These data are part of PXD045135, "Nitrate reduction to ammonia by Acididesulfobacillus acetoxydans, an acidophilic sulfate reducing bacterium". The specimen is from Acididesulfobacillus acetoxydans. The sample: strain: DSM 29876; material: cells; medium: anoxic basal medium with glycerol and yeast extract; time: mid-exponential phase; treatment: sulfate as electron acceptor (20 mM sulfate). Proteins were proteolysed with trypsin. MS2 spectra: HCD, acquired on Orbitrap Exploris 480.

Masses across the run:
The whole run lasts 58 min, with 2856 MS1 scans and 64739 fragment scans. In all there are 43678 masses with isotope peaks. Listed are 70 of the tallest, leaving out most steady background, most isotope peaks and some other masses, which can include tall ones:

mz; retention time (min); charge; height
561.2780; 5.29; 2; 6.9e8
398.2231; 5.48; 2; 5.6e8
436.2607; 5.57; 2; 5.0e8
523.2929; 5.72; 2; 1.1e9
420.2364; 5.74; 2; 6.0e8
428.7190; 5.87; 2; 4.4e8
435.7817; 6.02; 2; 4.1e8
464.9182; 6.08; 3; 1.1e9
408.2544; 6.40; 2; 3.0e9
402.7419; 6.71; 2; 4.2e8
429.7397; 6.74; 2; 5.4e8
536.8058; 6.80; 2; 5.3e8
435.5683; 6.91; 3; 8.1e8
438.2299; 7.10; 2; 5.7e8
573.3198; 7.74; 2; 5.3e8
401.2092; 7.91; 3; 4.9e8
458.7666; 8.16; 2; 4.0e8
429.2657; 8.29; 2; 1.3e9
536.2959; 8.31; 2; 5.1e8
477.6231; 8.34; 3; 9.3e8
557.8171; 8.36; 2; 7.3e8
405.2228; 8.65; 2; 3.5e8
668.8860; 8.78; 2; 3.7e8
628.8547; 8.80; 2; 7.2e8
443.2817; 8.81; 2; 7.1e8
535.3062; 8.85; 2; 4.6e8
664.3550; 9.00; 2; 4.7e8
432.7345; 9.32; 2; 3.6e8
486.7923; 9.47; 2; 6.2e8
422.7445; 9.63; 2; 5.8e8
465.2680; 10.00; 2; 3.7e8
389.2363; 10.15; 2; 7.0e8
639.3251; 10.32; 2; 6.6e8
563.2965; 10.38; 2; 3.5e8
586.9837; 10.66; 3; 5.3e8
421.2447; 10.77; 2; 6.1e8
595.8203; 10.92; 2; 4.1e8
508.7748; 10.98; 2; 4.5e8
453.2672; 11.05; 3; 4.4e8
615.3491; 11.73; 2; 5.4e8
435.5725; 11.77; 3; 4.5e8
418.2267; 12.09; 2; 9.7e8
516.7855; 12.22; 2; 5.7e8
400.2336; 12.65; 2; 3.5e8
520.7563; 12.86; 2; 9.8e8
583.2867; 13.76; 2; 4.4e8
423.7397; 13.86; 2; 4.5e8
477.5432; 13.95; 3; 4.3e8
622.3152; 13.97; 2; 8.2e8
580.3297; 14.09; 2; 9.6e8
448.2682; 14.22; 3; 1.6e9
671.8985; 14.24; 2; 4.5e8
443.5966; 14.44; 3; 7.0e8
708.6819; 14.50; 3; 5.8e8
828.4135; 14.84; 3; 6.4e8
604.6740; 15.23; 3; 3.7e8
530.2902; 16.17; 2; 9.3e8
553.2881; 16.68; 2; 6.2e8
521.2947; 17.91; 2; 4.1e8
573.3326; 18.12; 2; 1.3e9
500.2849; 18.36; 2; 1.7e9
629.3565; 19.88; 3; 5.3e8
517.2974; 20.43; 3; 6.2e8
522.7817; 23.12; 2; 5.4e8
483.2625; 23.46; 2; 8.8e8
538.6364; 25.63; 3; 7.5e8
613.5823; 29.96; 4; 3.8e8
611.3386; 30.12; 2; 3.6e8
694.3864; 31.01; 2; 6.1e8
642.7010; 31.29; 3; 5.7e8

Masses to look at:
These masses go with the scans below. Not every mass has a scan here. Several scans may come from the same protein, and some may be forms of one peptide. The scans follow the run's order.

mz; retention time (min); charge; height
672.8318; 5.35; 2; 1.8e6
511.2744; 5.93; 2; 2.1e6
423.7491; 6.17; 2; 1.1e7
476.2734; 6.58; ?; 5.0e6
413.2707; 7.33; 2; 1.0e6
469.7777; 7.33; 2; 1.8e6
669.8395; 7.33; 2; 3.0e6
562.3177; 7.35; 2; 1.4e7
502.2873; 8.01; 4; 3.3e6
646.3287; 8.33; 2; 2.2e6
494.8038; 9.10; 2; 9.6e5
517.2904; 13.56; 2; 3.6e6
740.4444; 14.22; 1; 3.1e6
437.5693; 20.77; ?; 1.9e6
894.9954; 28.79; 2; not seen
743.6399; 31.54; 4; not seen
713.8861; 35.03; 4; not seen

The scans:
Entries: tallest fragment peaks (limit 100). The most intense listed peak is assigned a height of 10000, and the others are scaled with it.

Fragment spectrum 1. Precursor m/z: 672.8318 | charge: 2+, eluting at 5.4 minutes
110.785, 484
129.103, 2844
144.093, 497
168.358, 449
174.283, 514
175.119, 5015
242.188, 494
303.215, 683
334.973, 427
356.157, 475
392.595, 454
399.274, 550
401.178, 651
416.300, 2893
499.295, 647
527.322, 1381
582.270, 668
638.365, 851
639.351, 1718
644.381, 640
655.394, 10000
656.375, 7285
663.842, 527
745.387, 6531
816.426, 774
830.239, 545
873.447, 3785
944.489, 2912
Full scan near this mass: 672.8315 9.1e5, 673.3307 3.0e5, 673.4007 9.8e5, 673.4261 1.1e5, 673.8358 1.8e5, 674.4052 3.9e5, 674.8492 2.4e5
First choice: ASGGQAGAPSASNAAK
How sure: 90%
Peak identities: {"y8+": 745.387, "y10+": 873.447, "y11+": 944.489, "y1-H2O+": 129.103, "y9+": 816.426, "b8-H2O+": 582.270, "b5+": 401.178}

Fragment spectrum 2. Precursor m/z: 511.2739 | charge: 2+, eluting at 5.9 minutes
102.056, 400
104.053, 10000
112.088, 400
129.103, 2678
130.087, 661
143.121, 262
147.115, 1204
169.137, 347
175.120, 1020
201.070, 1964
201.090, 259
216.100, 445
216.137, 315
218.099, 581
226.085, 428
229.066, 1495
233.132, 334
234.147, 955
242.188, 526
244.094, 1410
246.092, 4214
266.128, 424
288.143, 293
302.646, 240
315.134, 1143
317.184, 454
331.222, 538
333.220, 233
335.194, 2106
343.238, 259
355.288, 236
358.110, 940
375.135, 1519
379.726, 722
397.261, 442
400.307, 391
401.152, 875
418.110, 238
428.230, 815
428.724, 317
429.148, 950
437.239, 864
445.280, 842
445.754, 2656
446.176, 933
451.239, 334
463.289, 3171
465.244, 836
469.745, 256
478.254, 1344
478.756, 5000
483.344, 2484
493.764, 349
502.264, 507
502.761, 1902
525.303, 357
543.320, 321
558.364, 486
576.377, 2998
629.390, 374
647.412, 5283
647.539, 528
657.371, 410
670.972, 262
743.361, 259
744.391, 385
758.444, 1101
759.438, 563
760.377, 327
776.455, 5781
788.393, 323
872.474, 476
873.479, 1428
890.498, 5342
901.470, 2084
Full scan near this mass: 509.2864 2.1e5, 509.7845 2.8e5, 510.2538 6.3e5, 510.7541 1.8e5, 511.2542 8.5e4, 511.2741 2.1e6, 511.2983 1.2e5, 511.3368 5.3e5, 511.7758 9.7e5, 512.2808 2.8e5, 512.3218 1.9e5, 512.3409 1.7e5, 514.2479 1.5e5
First choice: MNEAIKTSK
How sure: 99%
Peak identities: {"imm M": 104.053, "y7+": 776.455, "y8+": 890.498, "y6+": 647.412, "b2+": 246.092, "y4+": 463.289, "y5+": 576.377, "y1-H2O+": 129.103, "y8++": 445.754, "y3+": 335.194, "precursor-NH3++": 502.761, "b3+": 375.135, "b2-NH3+": 229.066, "y8-NH3+": 873.479, "internal NE": 244.094, "y1+": 147.115, "internal NEA": 315.134, "y7-H2O+": 758.444, "y2+": 234.147, "b4-NH3+": 429.148, "b3-NH3+": 358.110, "b4+": 446.176, "y8-NH3++": 437.239, "y4-H2O+": 445.280, "y7-H2O++": 379.726, "y1-NH3+": 130.087, "a2+": 218.099, "y7-NH3+": 759.438, "internal IK": 242.188, "precursor-H2O++": 502.264, "y5-H2O+": 558.364, "y3-H2O+": 317.184, "internal NE-CO": 216.100, "internal NE-H2O": 226.085, "imm E": 102.056, "b7+": 788.393, "y2-H2O+": 216.137, "internal EA": 201.090, "internal IKT": 343.238}

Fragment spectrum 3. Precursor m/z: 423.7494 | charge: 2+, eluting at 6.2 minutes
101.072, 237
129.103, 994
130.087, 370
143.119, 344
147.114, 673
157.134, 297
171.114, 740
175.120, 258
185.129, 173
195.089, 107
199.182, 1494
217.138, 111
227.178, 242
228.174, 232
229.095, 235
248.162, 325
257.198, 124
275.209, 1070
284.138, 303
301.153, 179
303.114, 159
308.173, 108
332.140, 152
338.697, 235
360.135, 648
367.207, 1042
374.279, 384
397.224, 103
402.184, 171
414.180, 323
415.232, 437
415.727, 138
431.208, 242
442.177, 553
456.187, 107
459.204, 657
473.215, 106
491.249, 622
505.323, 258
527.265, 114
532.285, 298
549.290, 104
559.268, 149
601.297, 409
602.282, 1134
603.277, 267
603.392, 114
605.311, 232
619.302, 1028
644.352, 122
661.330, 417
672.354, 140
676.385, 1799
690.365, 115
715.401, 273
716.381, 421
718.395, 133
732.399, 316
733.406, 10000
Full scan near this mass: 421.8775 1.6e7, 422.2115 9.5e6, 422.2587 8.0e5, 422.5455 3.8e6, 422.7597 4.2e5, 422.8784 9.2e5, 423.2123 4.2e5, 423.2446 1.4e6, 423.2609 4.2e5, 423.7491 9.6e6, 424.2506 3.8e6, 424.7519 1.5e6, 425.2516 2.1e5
First choice: IGGNMVKK
How sure: 99%
Peak identities: {"y7+": 733.406, "y6+": 676.385, "y2+": 275.209, "y7++": 367.207, "y1-H2O+": 129.103, "b2+": 171.114, "y1+": 147.114, "internal GGNM": 360.135, "precursor-NH3++": 415.232, "y7-NH3+": 716.381, "y3+": 374.279, "y1-NH3+": 130.087, "a2+": 143.119, "y4+": 505.323, "y6++": 338.697, "internal GGN": 229.095, "internal VK": 228.174, "internal GNMV": 402.184, "internal GNM": 303.114, "y2-H2O+": 257.198, "b5+": 473.215}

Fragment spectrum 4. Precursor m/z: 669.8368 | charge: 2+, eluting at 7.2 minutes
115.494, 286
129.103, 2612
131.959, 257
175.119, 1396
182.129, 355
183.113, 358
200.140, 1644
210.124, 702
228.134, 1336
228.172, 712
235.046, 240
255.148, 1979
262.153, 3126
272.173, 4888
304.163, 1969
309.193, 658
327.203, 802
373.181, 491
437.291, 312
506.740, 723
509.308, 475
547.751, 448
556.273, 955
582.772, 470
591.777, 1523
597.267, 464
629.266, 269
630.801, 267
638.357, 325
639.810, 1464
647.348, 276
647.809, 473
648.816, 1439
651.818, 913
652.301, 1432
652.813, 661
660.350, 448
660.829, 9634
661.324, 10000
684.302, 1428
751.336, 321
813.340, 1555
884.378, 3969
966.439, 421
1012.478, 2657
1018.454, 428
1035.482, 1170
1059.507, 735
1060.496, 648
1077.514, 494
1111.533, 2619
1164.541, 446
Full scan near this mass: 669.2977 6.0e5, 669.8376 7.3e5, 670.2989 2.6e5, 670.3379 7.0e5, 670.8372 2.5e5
First choice: QVVKAESGYDSR
How sure: 99%
Peak identities: {"precursor-NH3++": 661.324, "precursor-H2O++": 660.829, "y8+": 884.378, "y2+": 262.153, "y9+": 1012.478, "y10+": 1111.533, "a2+": 200.140, "y7+": 813.340, "y6+": 684.302, "y1+": 175.119, "b2+": 228.134, "y10++": 556.273, "b3+": 327.203, "b10-H2O+": 1059.507, "y9++": 506.740, "internal VK": 228.172, "b2-H2O+": 210.124, "b3-H2O+": 309.193, "b10-NH3+": 1060.496, "b10+": 1077.514, "b5-NH3+": 509.308, "b11++": 582.772, "y5+": 597.267, "y10-NH3++": 547.751, "b11+": 1164.541, "b6-NH3+": 638.357, "b4-H2O+": 437.291}

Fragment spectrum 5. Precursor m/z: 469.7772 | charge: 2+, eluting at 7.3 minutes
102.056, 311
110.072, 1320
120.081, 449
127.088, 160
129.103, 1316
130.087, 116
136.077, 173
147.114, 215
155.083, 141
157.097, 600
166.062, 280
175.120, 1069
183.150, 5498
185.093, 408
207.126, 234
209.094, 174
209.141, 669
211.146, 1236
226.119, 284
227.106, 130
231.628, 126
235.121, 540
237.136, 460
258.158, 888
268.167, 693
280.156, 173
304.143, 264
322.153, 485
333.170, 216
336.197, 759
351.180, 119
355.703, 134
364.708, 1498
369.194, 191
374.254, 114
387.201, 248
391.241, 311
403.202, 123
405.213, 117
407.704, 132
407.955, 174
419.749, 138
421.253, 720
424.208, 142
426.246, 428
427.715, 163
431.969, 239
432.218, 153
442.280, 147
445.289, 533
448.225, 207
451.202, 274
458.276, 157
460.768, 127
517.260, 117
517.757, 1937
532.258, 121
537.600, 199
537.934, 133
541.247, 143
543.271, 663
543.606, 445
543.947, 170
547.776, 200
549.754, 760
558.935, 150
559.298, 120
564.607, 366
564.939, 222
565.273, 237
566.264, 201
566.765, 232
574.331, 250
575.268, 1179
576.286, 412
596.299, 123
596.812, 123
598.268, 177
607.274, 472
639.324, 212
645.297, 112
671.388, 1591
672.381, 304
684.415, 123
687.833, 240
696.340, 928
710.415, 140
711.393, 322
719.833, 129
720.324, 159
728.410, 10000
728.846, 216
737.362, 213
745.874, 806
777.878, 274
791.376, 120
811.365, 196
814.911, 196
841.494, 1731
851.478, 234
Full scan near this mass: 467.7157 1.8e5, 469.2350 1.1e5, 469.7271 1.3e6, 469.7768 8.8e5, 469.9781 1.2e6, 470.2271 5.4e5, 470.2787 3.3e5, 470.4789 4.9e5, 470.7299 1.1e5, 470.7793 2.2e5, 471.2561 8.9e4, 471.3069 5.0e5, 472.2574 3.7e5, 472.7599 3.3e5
First choice: PIGPEAAKR
How sure: 99%
Peak identities: {"y7+": 728.410, "a2+": 183.150, "y8+": 841.494, "y6+": 671.388, "y7++": 364.708, "b2+": 211.146, "y1+": 175.120, "y6++": 336.197, "y8++": 421.253, "b3+": 268.167, "y4+": 445.289, "imm E": 102.056, "y5+": 574.331, "internal PE-H2O": 209.094, "internal GP-CO": 127.088, "internal GP": 155.083, "y7-H2O++": 355.703, "internal PE": 227.106, "precursor-H2O++": 460.768, "y3+": 374.254}

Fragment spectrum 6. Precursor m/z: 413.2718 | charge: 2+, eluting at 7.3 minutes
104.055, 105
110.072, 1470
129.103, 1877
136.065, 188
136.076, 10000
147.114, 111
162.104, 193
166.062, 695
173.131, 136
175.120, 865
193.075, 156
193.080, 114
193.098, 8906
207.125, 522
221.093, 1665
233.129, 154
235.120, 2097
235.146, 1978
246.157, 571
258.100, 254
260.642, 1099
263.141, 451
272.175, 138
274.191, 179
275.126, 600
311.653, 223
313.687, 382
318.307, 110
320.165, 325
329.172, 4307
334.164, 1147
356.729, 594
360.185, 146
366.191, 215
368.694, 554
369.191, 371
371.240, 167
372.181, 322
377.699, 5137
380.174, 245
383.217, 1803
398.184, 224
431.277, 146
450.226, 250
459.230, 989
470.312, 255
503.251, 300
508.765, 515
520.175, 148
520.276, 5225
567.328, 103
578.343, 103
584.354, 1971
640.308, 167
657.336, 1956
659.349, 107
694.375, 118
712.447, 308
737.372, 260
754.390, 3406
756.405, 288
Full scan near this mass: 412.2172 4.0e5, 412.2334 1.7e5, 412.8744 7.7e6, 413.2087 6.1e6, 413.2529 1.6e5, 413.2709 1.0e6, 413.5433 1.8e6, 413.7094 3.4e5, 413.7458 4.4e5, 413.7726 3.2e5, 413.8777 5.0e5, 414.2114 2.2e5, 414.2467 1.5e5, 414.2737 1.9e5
First choice: IKNVVPR
How sure: 90%
Peak identities: {"y5+": 584.354, "y1+": 175.120, "y6++": 356.729, "y6+": 712.447, "y4+": 470.312, "y3+": 371.240, "y2+": 272.175, "y5-NH3+": 567.328}
Likely co-fragmented peptide: GYVYPHHHAR, charge 3, m/z 412.87; its peaks: b2+ 221.093, y2+ 246.157, y3+ 383.217, y4+ 520.276, y5+ 657.336, y6+ 754.390

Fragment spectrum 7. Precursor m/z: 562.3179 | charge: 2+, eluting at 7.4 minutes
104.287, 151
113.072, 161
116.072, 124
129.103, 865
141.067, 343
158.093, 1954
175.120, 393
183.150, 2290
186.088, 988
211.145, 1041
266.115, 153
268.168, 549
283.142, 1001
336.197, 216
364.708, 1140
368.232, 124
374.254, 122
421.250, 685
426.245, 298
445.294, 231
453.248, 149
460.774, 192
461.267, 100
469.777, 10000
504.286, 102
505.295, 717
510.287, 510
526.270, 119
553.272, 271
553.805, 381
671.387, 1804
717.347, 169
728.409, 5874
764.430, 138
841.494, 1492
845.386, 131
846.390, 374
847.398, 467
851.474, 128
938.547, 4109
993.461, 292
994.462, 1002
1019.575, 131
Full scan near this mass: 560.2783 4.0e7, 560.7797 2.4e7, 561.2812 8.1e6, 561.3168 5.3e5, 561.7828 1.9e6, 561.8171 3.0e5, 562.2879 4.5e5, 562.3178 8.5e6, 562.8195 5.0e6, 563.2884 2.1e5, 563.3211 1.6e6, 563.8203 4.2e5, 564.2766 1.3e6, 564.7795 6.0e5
Relative to scan 5, this peptide measures about 185.08 Da heavier. The two peak together, so the shorter may have broken off the longer in the ion source. The peaks in common include scan 5's y3+, y4+, y6+, y6++, y7+, y7++, y8+ and y8++. Moved by the same mass: scan 5's b3+ to 453.248 (b5+ here).
First choice: NAPIGPEAAKR
How sure: 99%
Peak identities: {"y9++": 469.777, "y7+": 728.409, "y9+": 938.547, "internal PI-CO": 183.150, "a2+": 158.093, "y6+": 671.387, "y8+": 841.494, "y7++": 364.708, "internal PI": 211.145, "b3+": 283.142, "b2+": 186.088, "y10++": 505.295, "y8++": 421.250, "internal PIG": 268.168, "y1+": 175.120, "precursor-NH3++": 553.805, "y4+": 445.294, "y6++": 336.197, "y9-H2O++": 460.774, "b3-NH3+": 266.115, "b5+": 453.248, "y3+": 374.254, "y9-NH3++": 461.267}

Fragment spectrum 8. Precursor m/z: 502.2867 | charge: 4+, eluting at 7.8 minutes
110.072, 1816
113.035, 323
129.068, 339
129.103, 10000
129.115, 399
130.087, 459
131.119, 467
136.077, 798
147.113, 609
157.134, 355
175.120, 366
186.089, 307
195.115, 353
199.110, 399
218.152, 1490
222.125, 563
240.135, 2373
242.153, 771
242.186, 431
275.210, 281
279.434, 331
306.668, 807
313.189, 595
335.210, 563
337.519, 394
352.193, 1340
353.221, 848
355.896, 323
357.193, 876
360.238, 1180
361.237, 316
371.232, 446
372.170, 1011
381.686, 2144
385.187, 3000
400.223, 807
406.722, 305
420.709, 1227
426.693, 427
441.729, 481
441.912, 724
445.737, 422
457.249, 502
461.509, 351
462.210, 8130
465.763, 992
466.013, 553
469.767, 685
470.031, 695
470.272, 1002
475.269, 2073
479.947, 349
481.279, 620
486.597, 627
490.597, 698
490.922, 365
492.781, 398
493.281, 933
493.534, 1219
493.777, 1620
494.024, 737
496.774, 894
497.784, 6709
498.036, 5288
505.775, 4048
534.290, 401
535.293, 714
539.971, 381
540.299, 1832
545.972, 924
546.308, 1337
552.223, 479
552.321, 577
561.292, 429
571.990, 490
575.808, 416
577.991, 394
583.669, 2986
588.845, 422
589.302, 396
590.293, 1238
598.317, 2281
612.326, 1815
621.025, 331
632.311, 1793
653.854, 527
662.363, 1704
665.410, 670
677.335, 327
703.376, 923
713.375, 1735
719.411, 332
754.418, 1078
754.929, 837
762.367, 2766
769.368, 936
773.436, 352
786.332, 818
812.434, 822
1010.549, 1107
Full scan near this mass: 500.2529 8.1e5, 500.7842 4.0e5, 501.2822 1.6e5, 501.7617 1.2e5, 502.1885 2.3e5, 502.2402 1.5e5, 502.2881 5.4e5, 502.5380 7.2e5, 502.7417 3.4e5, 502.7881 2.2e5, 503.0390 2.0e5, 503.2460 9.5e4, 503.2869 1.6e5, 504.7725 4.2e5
First choice: EKLQALKGQPTVTHDGRK
How sure: 99%
Peak identities: {"y1-H2O+": 129.103, "precursor-H2O++++": 497.784, "precursor-NH3++++": 498.036, "y9++": 505.775, "y16+++": 583.669, "b2-H2O+": 240.135, "y11++": 598.317, "y4+": 475.269, "imm H": 110.072, "y5+": 612.326, "y6+": 713.375, "y12++": 662.363, "y15+++ 13C": 546.308, "y3+": 360.238, "y9+": 1010.549, "y14++": 754.418, "y15+++": 545.972, "y9-H2O++": 496.774, "y6++": 357.193, "b3-H2O+": 353.221, "y7+": 812.434, "y5++": 306.668, "internal LQ": 242.153, "y12+++": 441.912, "b6-H2O+": 665.410, "b4-H2O+": 481.279, "y1+": 147.113, "internal LQA": 313.189, "b5-H2O+": 552.321, "y12-NH3++": 653.854, "y8++": 457.249, "y1-NH3+": 130.087, "b3+": 371.232, "y10-NH3++": 561.292, "b11-H2O++": 588.845, "imm R": 129.115, "internal PT": 199.110, "y9+++": 337.519, "internal GQ": 186.089, "y7++": 406.722}

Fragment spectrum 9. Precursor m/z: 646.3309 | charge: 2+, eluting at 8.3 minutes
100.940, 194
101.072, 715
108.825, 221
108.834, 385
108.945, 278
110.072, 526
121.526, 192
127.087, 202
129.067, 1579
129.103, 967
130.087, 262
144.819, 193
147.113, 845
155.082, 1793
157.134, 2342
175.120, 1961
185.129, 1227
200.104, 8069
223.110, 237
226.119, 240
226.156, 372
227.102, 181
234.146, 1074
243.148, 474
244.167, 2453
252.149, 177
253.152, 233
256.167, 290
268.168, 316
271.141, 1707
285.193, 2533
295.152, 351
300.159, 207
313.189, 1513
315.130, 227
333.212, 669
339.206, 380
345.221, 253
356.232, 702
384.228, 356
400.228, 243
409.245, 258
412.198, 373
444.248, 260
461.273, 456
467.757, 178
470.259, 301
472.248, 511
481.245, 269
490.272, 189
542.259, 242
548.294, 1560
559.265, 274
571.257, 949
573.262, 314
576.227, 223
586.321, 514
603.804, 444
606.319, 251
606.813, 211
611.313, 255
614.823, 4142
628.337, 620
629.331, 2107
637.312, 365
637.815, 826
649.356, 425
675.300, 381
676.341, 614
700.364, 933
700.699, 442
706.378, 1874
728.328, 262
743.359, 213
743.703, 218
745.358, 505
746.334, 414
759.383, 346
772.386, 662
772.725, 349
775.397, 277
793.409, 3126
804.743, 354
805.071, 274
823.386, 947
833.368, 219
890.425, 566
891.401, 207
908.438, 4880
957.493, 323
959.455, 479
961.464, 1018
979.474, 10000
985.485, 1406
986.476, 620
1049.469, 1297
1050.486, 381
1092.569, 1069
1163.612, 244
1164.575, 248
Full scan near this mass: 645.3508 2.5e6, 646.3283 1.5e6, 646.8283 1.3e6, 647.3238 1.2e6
First choice: GAAIADSGTSQVSK
How sure: 99%
Peak identities: {"y10+": 979.474, "b3+": 200.104, "y9+": 908.438, "y8+": 793.409, "a4+": 285.193, "internal AI-CO": 157.134, "y7+": 706.378, "b2+": 129.067, "b4+": 313.189, "internal AI": 185.129, "y2+": 234.146, "y11+": 1092.569, "y10-H2O+": 961.464, "y1-H2O+": 129.103, "y1+": 147.113, "precursor-NH3++": 637.815, "a2+": 101.072, "a5+": 356.232, "y3+": 333.212, "y9-H2O+": 890.425, "b11+": 959.455, "y4+": 461.273, "y6+": 649.356, "b5+": 384.228, "internal AAI": 256.167, "y8-H2O+": 775.397, "b6-H2O+": 481.245, "y1-NH3+": 130.087, "y4-NH3+": 444.248, "internal IAD": 300.159, "y9-NH3+": 891.401}

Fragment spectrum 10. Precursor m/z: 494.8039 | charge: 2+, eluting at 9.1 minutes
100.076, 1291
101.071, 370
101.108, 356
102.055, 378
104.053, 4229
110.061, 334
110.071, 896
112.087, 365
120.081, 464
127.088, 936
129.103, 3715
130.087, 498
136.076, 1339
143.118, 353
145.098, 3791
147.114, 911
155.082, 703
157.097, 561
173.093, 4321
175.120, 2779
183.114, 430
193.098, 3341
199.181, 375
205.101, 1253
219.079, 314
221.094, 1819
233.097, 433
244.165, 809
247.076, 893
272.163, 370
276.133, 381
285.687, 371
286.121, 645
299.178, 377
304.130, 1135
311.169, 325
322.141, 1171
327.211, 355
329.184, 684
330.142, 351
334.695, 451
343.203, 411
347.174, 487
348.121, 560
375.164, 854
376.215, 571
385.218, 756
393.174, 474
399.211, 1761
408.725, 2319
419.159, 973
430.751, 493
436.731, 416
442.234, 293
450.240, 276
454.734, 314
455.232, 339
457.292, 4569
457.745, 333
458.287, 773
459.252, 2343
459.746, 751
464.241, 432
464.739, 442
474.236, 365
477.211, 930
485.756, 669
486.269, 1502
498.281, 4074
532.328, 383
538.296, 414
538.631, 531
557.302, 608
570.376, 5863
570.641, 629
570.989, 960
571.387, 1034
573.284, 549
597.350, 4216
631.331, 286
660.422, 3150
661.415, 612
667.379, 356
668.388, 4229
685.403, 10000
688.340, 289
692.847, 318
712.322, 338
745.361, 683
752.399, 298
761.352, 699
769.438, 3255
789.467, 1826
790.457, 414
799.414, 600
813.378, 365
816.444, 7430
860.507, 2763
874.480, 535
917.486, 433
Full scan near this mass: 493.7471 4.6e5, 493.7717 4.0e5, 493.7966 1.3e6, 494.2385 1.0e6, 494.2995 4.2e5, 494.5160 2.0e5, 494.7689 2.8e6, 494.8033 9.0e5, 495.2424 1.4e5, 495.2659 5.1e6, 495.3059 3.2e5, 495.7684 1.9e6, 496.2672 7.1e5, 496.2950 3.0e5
First choice: KAEPFRIK
How sure: 90%
Peak identities: {"y1-H2O+": 129.103, "y5+": 660.422, "y7+": 860.507, "y6+": 789.467, "y1+": 147.114, "b3+": 329.184, "y1-NH3+": 130.087, "y7++": 430.751, "imm F": 120.081, "b2-NH3+": 183.114, "imm E": 102.055, "imm R-NH3": 112.087, "a1+": 101.108}

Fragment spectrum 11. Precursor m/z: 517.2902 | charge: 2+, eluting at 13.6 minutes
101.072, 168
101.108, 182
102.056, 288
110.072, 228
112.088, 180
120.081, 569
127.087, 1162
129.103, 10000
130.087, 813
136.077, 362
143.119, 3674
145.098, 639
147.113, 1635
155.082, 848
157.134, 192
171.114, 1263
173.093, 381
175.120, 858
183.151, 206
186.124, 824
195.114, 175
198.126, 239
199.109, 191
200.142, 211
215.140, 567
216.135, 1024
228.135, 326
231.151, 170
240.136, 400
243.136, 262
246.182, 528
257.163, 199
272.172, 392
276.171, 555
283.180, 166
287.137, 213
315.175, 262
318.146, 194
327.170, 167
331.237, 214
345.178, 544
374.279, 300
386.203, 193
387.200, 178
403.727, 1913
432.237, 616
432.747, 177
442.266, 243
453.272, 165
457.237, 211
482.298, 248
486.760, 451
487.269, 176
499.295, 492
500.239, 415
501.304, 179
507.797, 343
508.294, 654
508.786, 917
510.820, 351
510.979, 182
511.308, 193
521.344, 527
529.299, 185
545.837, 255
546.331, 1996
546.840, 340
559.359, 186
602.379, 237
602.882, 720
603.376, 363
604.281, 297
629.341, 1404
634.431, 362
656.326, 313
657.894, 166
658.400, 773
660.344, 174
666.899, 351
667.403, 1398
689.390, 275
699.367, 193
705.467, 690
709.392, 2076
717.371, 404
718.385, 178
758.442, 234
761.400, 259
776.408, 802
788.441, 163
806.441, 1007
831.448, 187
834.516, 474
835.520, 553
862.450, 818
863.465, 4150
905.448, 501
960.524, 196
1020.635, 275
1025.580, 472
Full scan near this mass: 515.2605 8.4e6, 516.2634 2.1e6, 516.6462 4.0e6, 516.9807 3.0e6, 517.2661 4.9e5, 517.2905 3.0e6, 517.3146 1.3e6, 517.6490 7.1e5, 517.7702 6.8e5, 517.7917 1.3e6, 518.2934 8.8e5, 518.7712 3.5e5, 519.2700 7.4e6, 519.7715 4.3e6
First choice: AVGPYSQAIK
How sure: 99%
Peak identities: {"y1-H2O+": 129.103, "y8+": 863.465, "a2+": 143.119, "y6+": 709.392, "y5+": 546.331, "y7++": 403.727, "y1+": 147.113, "b2+": 171.114, "y7+": 806.441, "y1-NH3+": 130.087, "y8++": 432.237, "imm Y": 136.077, "b3+": 228.135, "y4-NH3+": 442.266, "y3+": 331.237, "internal SQA": 287.137, "a3+": 200.142, "internal GPY": 318.146, "y5-NH3+": 529.299, "imm K": 101.108, "internal PYSQAI": 660.344, "imm Q": 101.072, "y7-H2O+": 788.441}
Likely co-fragmented peptide: SKELAGKEALFKVK, charge 3, m/z 516.65; its peaks: b2+ 216.135, y2+ 246.182, b3+ 345.178, y3+ 374.279, y4+ 521.344, y5+ 634.431, y6+ 705.467, y7+ 834.516

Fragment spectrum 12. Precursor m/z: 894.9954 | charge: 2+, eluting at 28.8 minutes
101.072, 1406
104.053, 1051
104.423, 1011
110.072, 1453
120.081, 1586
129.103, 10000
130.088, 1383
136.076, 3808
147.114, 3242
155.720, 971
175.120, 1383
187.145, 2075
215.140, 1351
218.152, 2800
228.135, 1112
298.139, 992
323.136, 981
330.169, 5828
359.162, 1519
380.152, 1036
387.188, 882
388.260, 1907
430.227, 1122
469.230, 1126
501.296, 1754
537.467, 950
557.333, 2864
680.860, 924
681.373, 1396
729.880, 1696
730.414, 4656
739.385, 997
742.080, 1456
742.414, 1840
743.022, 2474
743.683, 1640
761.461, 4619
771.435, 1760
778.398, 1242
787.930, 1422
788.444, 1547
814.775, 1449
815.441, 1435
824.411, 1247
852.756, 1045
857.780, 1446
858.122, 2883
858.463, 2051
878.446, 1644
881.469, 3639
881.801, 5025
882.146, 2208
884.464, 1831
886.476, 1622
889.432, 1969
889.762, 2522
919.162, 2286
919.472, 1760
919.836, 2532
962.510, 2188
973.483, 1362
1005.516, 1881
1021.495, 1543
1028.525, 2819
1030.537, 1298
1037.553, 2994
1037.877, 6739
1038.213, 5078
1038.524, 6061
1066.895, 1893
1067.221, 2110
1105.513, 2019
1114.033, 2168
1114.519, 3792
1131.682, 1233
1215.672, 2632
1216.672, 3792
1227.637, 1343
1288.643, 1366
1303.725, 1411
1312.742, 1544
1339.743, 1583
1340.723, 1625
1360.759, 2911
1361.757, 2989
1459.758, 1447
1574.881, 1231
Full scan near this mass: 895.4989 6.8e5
First choice: TLDVGGDKELPYLGLAK
How sure: 99%
Peak identities: {"y1-H2O+": 129.103, "b3+": 330.169, "y14++": 730.414, "y7+": 761.461, "imm Y": 136.076, "y1+": 147.114, "y13+ 13C": 1361.757, "y13+": 1360.759, "y10-H2O++": 557.333, "b10+": 1028.525, "y2+": 218.152, "a2+": 187.145, "y4+": 388.260, "b14++": 729.880, "precursor-NH3++": 886.476, "y15++": 787.930, "y12+": 1303.725, "y1-NH3+": 130.088, "b12+": 1288.643, "b2+": 215.140, "y10+": 1131.682}

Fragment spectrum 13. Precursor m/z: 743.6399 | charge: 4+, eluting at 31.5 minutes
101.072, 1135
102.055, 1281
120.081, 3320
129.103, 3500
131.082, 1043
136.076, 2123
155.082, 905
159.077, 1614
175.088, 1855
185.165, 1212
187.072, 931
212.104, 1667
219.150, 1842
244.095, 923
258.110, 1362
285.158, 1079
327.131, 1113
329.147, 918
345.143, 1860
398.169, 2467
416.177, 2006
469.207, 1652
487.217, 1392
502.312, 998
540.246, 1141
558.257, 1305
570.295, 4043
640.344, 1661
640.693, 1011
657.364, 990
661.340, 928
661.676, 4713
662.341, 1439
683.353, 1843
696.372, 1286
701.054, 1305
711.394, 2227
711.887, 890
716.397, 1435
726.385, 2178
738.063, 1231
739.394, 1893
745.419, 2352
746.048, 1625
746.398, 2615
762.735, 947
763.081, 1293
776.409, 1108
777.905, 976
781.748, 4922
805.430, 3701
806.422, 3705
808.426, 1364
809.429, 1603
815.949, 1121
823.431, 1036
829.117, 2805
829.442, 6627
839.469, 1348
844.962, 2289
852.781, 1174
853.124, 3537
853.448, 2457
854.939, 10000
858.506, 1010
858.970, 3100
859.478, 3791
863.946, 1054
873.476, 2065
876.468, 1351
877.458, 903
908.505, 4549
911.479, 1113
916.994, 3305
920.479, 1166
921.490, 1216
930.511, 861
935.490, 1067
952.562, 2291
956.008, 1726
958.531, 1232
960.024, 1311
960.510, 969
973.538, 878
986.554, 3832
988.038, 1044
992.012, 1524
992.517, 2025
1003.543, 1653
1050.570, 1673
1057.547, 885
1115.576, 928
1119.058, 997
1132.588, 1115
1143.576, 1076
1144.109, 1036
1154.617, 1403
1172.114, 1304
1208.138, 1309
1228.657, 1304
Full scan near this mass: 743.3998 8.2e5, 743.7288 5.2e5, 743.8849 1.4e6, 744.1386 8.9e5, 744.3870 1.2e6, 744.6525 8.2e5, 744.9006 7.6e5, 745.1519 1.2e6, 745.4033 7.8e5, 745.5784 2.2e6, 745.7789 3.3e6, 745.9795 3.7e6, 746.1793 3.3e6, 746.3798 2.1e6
First choice: ASADAAAAGGEQGVVSAQKAVEGAEKALATSR
How sure: 90%
Peak identities: {"y24+++": 781.748, "y18++": 908.505, "y20++": 986.554, "y17++ 13C": 859.478, "y25+++": 805.430, "y17++": 858.970, "y26+++": 829.117, "b5-H2O+": 398.169, "b5+": 416.177, "b4+": 345.143, "y21++": 1050.570, "b3-H2O+": 212.104, "y10+": 1003.543, "b6-H2O+": 469.207, "b2+": 159.077, "b6+": 487.217, "internal ADA": 258.110, "y28+++": 876.468, "b7+": 558.257, "y24++": 1172.114, "imm E": 102.055, "y27+++": 852.781, "b21++": 920.479, "b7-H2O+": 540.246, "imm Q": 101.072, "y11+": 1132.588, "b4-H2O+": 327.131, "internal QGV": 285.158, "a2+": 131.082, "y23+++": 762.735, "y11-NH3+": 1115.576, "internal GGE": 244.095, "internal ADAA": 329.147}

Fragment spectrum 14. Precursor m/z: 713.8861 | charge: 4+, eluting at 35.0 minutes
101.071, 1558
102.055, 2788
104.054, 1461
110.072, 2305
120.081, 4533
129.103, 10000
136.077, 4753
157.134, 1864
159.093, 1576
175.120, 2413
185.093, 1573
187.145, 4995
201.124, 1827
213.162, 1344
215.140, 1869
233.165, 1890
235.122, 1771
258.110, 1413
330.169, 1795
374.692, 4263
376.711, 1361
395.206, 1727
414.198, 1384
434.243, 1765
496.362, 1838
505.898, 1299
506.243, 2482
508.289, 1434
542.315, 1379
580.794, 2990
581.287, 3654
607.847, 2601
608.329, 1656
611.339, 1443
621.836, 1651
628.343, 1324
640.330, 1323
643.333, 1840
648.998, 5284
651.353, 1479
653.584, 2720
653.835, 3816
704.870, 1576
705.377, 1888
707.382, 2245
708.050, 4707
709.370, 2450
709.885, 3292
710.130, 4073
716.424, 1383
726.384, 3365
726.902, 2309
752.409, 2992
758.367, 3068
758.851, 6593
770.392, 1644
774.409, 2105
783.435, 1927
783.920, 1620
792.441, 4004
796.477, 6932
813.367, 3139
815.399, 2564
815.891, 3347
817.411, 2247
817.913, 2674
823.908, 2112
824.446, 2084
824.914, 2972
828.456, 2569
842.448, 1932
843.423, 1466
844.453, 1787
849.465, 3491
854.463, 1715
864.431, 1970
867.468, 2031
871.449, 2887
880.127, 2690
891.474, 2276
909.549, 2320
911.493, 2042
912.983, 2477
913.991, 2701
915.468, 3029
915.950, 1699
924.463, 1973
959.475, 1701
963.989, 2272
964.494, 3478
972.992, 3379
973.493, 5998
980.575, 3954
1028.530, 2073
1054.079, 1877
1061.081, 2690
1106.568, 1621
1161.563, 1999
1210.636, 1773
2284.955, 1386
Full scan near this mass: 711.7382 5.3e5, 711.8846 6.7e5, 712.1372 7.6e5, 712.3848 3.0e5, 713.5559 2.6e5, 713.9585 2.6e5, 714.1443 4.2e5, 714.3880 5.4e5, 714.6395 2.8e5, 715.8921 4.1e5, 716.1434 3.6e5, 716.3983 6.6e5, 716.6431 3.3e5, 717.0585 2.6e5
Compared with scan 12, the neutral mass is about 1063.54 Da heavier. Recurring here: scan 12's b2+, b3+ and b10+. Moved by the same mass: that scan's y1+ to 1210.636 (y10+ here).
First choice: TLDVGGDKELPYLGLAKESNPFLGYR
How sure: 90%
Peak identities: {"a2+": 187.145, "imm Y": 136.077, "imm F": 120.081, "y13++": 726.384, "y6+": 752.409, "imm E": 102.055, "y24+++": 880.127, "y16++": 912.983, "precursor-H2O++++": 709.370, "y1+": 175.120, "y14-NH3++": 774.409, "b10+": 1028.530, "b2+": 215.140, "b3+": 330.169, "y10+": 1210.636, "y3+": 395.206, "y4+": 508.289, "y6++": 376.711}

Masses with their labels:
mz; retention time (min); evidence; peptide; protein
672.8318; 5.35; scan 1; ASGGQAGAPSASNAAK; Transcobalamin-like C-terminal domain-containing protein (A0A8S0WA99)
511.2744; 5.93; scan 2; MNEAIKTSK; Endoribonuclease L-PSP/chorismate mutase-like (A0A8S0W1M1)
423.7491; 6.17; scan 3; IGGNMVKK; Small, acid-soluble spore proteins, alpha/beta type (A0A8S0WP44)
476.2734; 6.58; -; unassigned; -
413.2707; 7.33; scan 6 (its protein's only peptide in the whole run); IKNVVPR; eno (rests on one peptide)
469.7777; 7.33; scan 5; PIGPEAAKR; Uncharacterized protein (A0A8S0Y0N5)
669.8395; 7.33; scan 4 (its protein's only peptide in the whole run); QVVKAESGYDSR; Lytic transglycosylase catalytic (A0A8S0X709) (rests on one peptide)
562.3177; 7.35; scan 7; NAPIGPEAAKR; Uncharacterized protein (A0A8S0Y0N5)
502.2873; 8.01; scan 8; EKLQALKGQPTVTHDGRK; Phosphoenolpyruvate-protein phosphotransferase (A0A8S0X198)
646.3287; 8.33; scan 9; GAAIADSGTSQVSK; Transcobalamin-like C-terminal domain-containing protein (A0A8S0WA99)
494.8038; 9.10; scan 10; KAEPFRIK; tnaA
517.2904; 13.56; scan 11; AVGPYSQAIK; Endoribonuclease L-PSP/chorismate mutase-like (A0A8S0W1M1)
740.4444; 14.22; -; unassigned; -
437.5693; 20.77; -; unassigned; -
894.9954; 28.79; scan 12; TLDVGGDKELPYLGLAK; Phosphoenolpyruvate-protein phosphotransferase (A0A8S0X198)
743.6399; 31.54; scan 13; ASADAAAAGGEQGVVSAQKAVEGAEKALATSR; Efflux transporter, RND family, MFP subunit (A0A8S0W1N3)
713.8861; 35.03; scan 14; TLDVGGDKELPYLGLAKESNPFLGYR; Phosphoenolpyruvate-protein phosphotransferase (A0A8S0X198)

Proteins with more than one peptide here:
- Scans 1 and 9: 2 peptides of Transcobalamin-like C-terminal domain-containing protein (DEACI_1689, A0A8S0WA99). These scans cover residues 45-74 of its 272 residues.
- Scans 2 and 11: 2 peptides of Endoribonuclease L-PSP/chorismate mutase-like (DEACI_0164, A0A8S0W1M1). These scans cover residues 1-9 and 13-22 of its 127 residues.
- Scans 5 and 7: 2 peptides of Uncharacterized protein (DEACI_4150, A0A8S0Y0N5). These scans cover residues 33-43 of its 115 residues.
- Scans 8, 12 and 14: 3 peptides of Phosphoenolpyruvate-protein phosphotransferase (DEACI_3834, A0A8S0X198). These scans cover residues 246-263 and 328-353 of its 563 residues.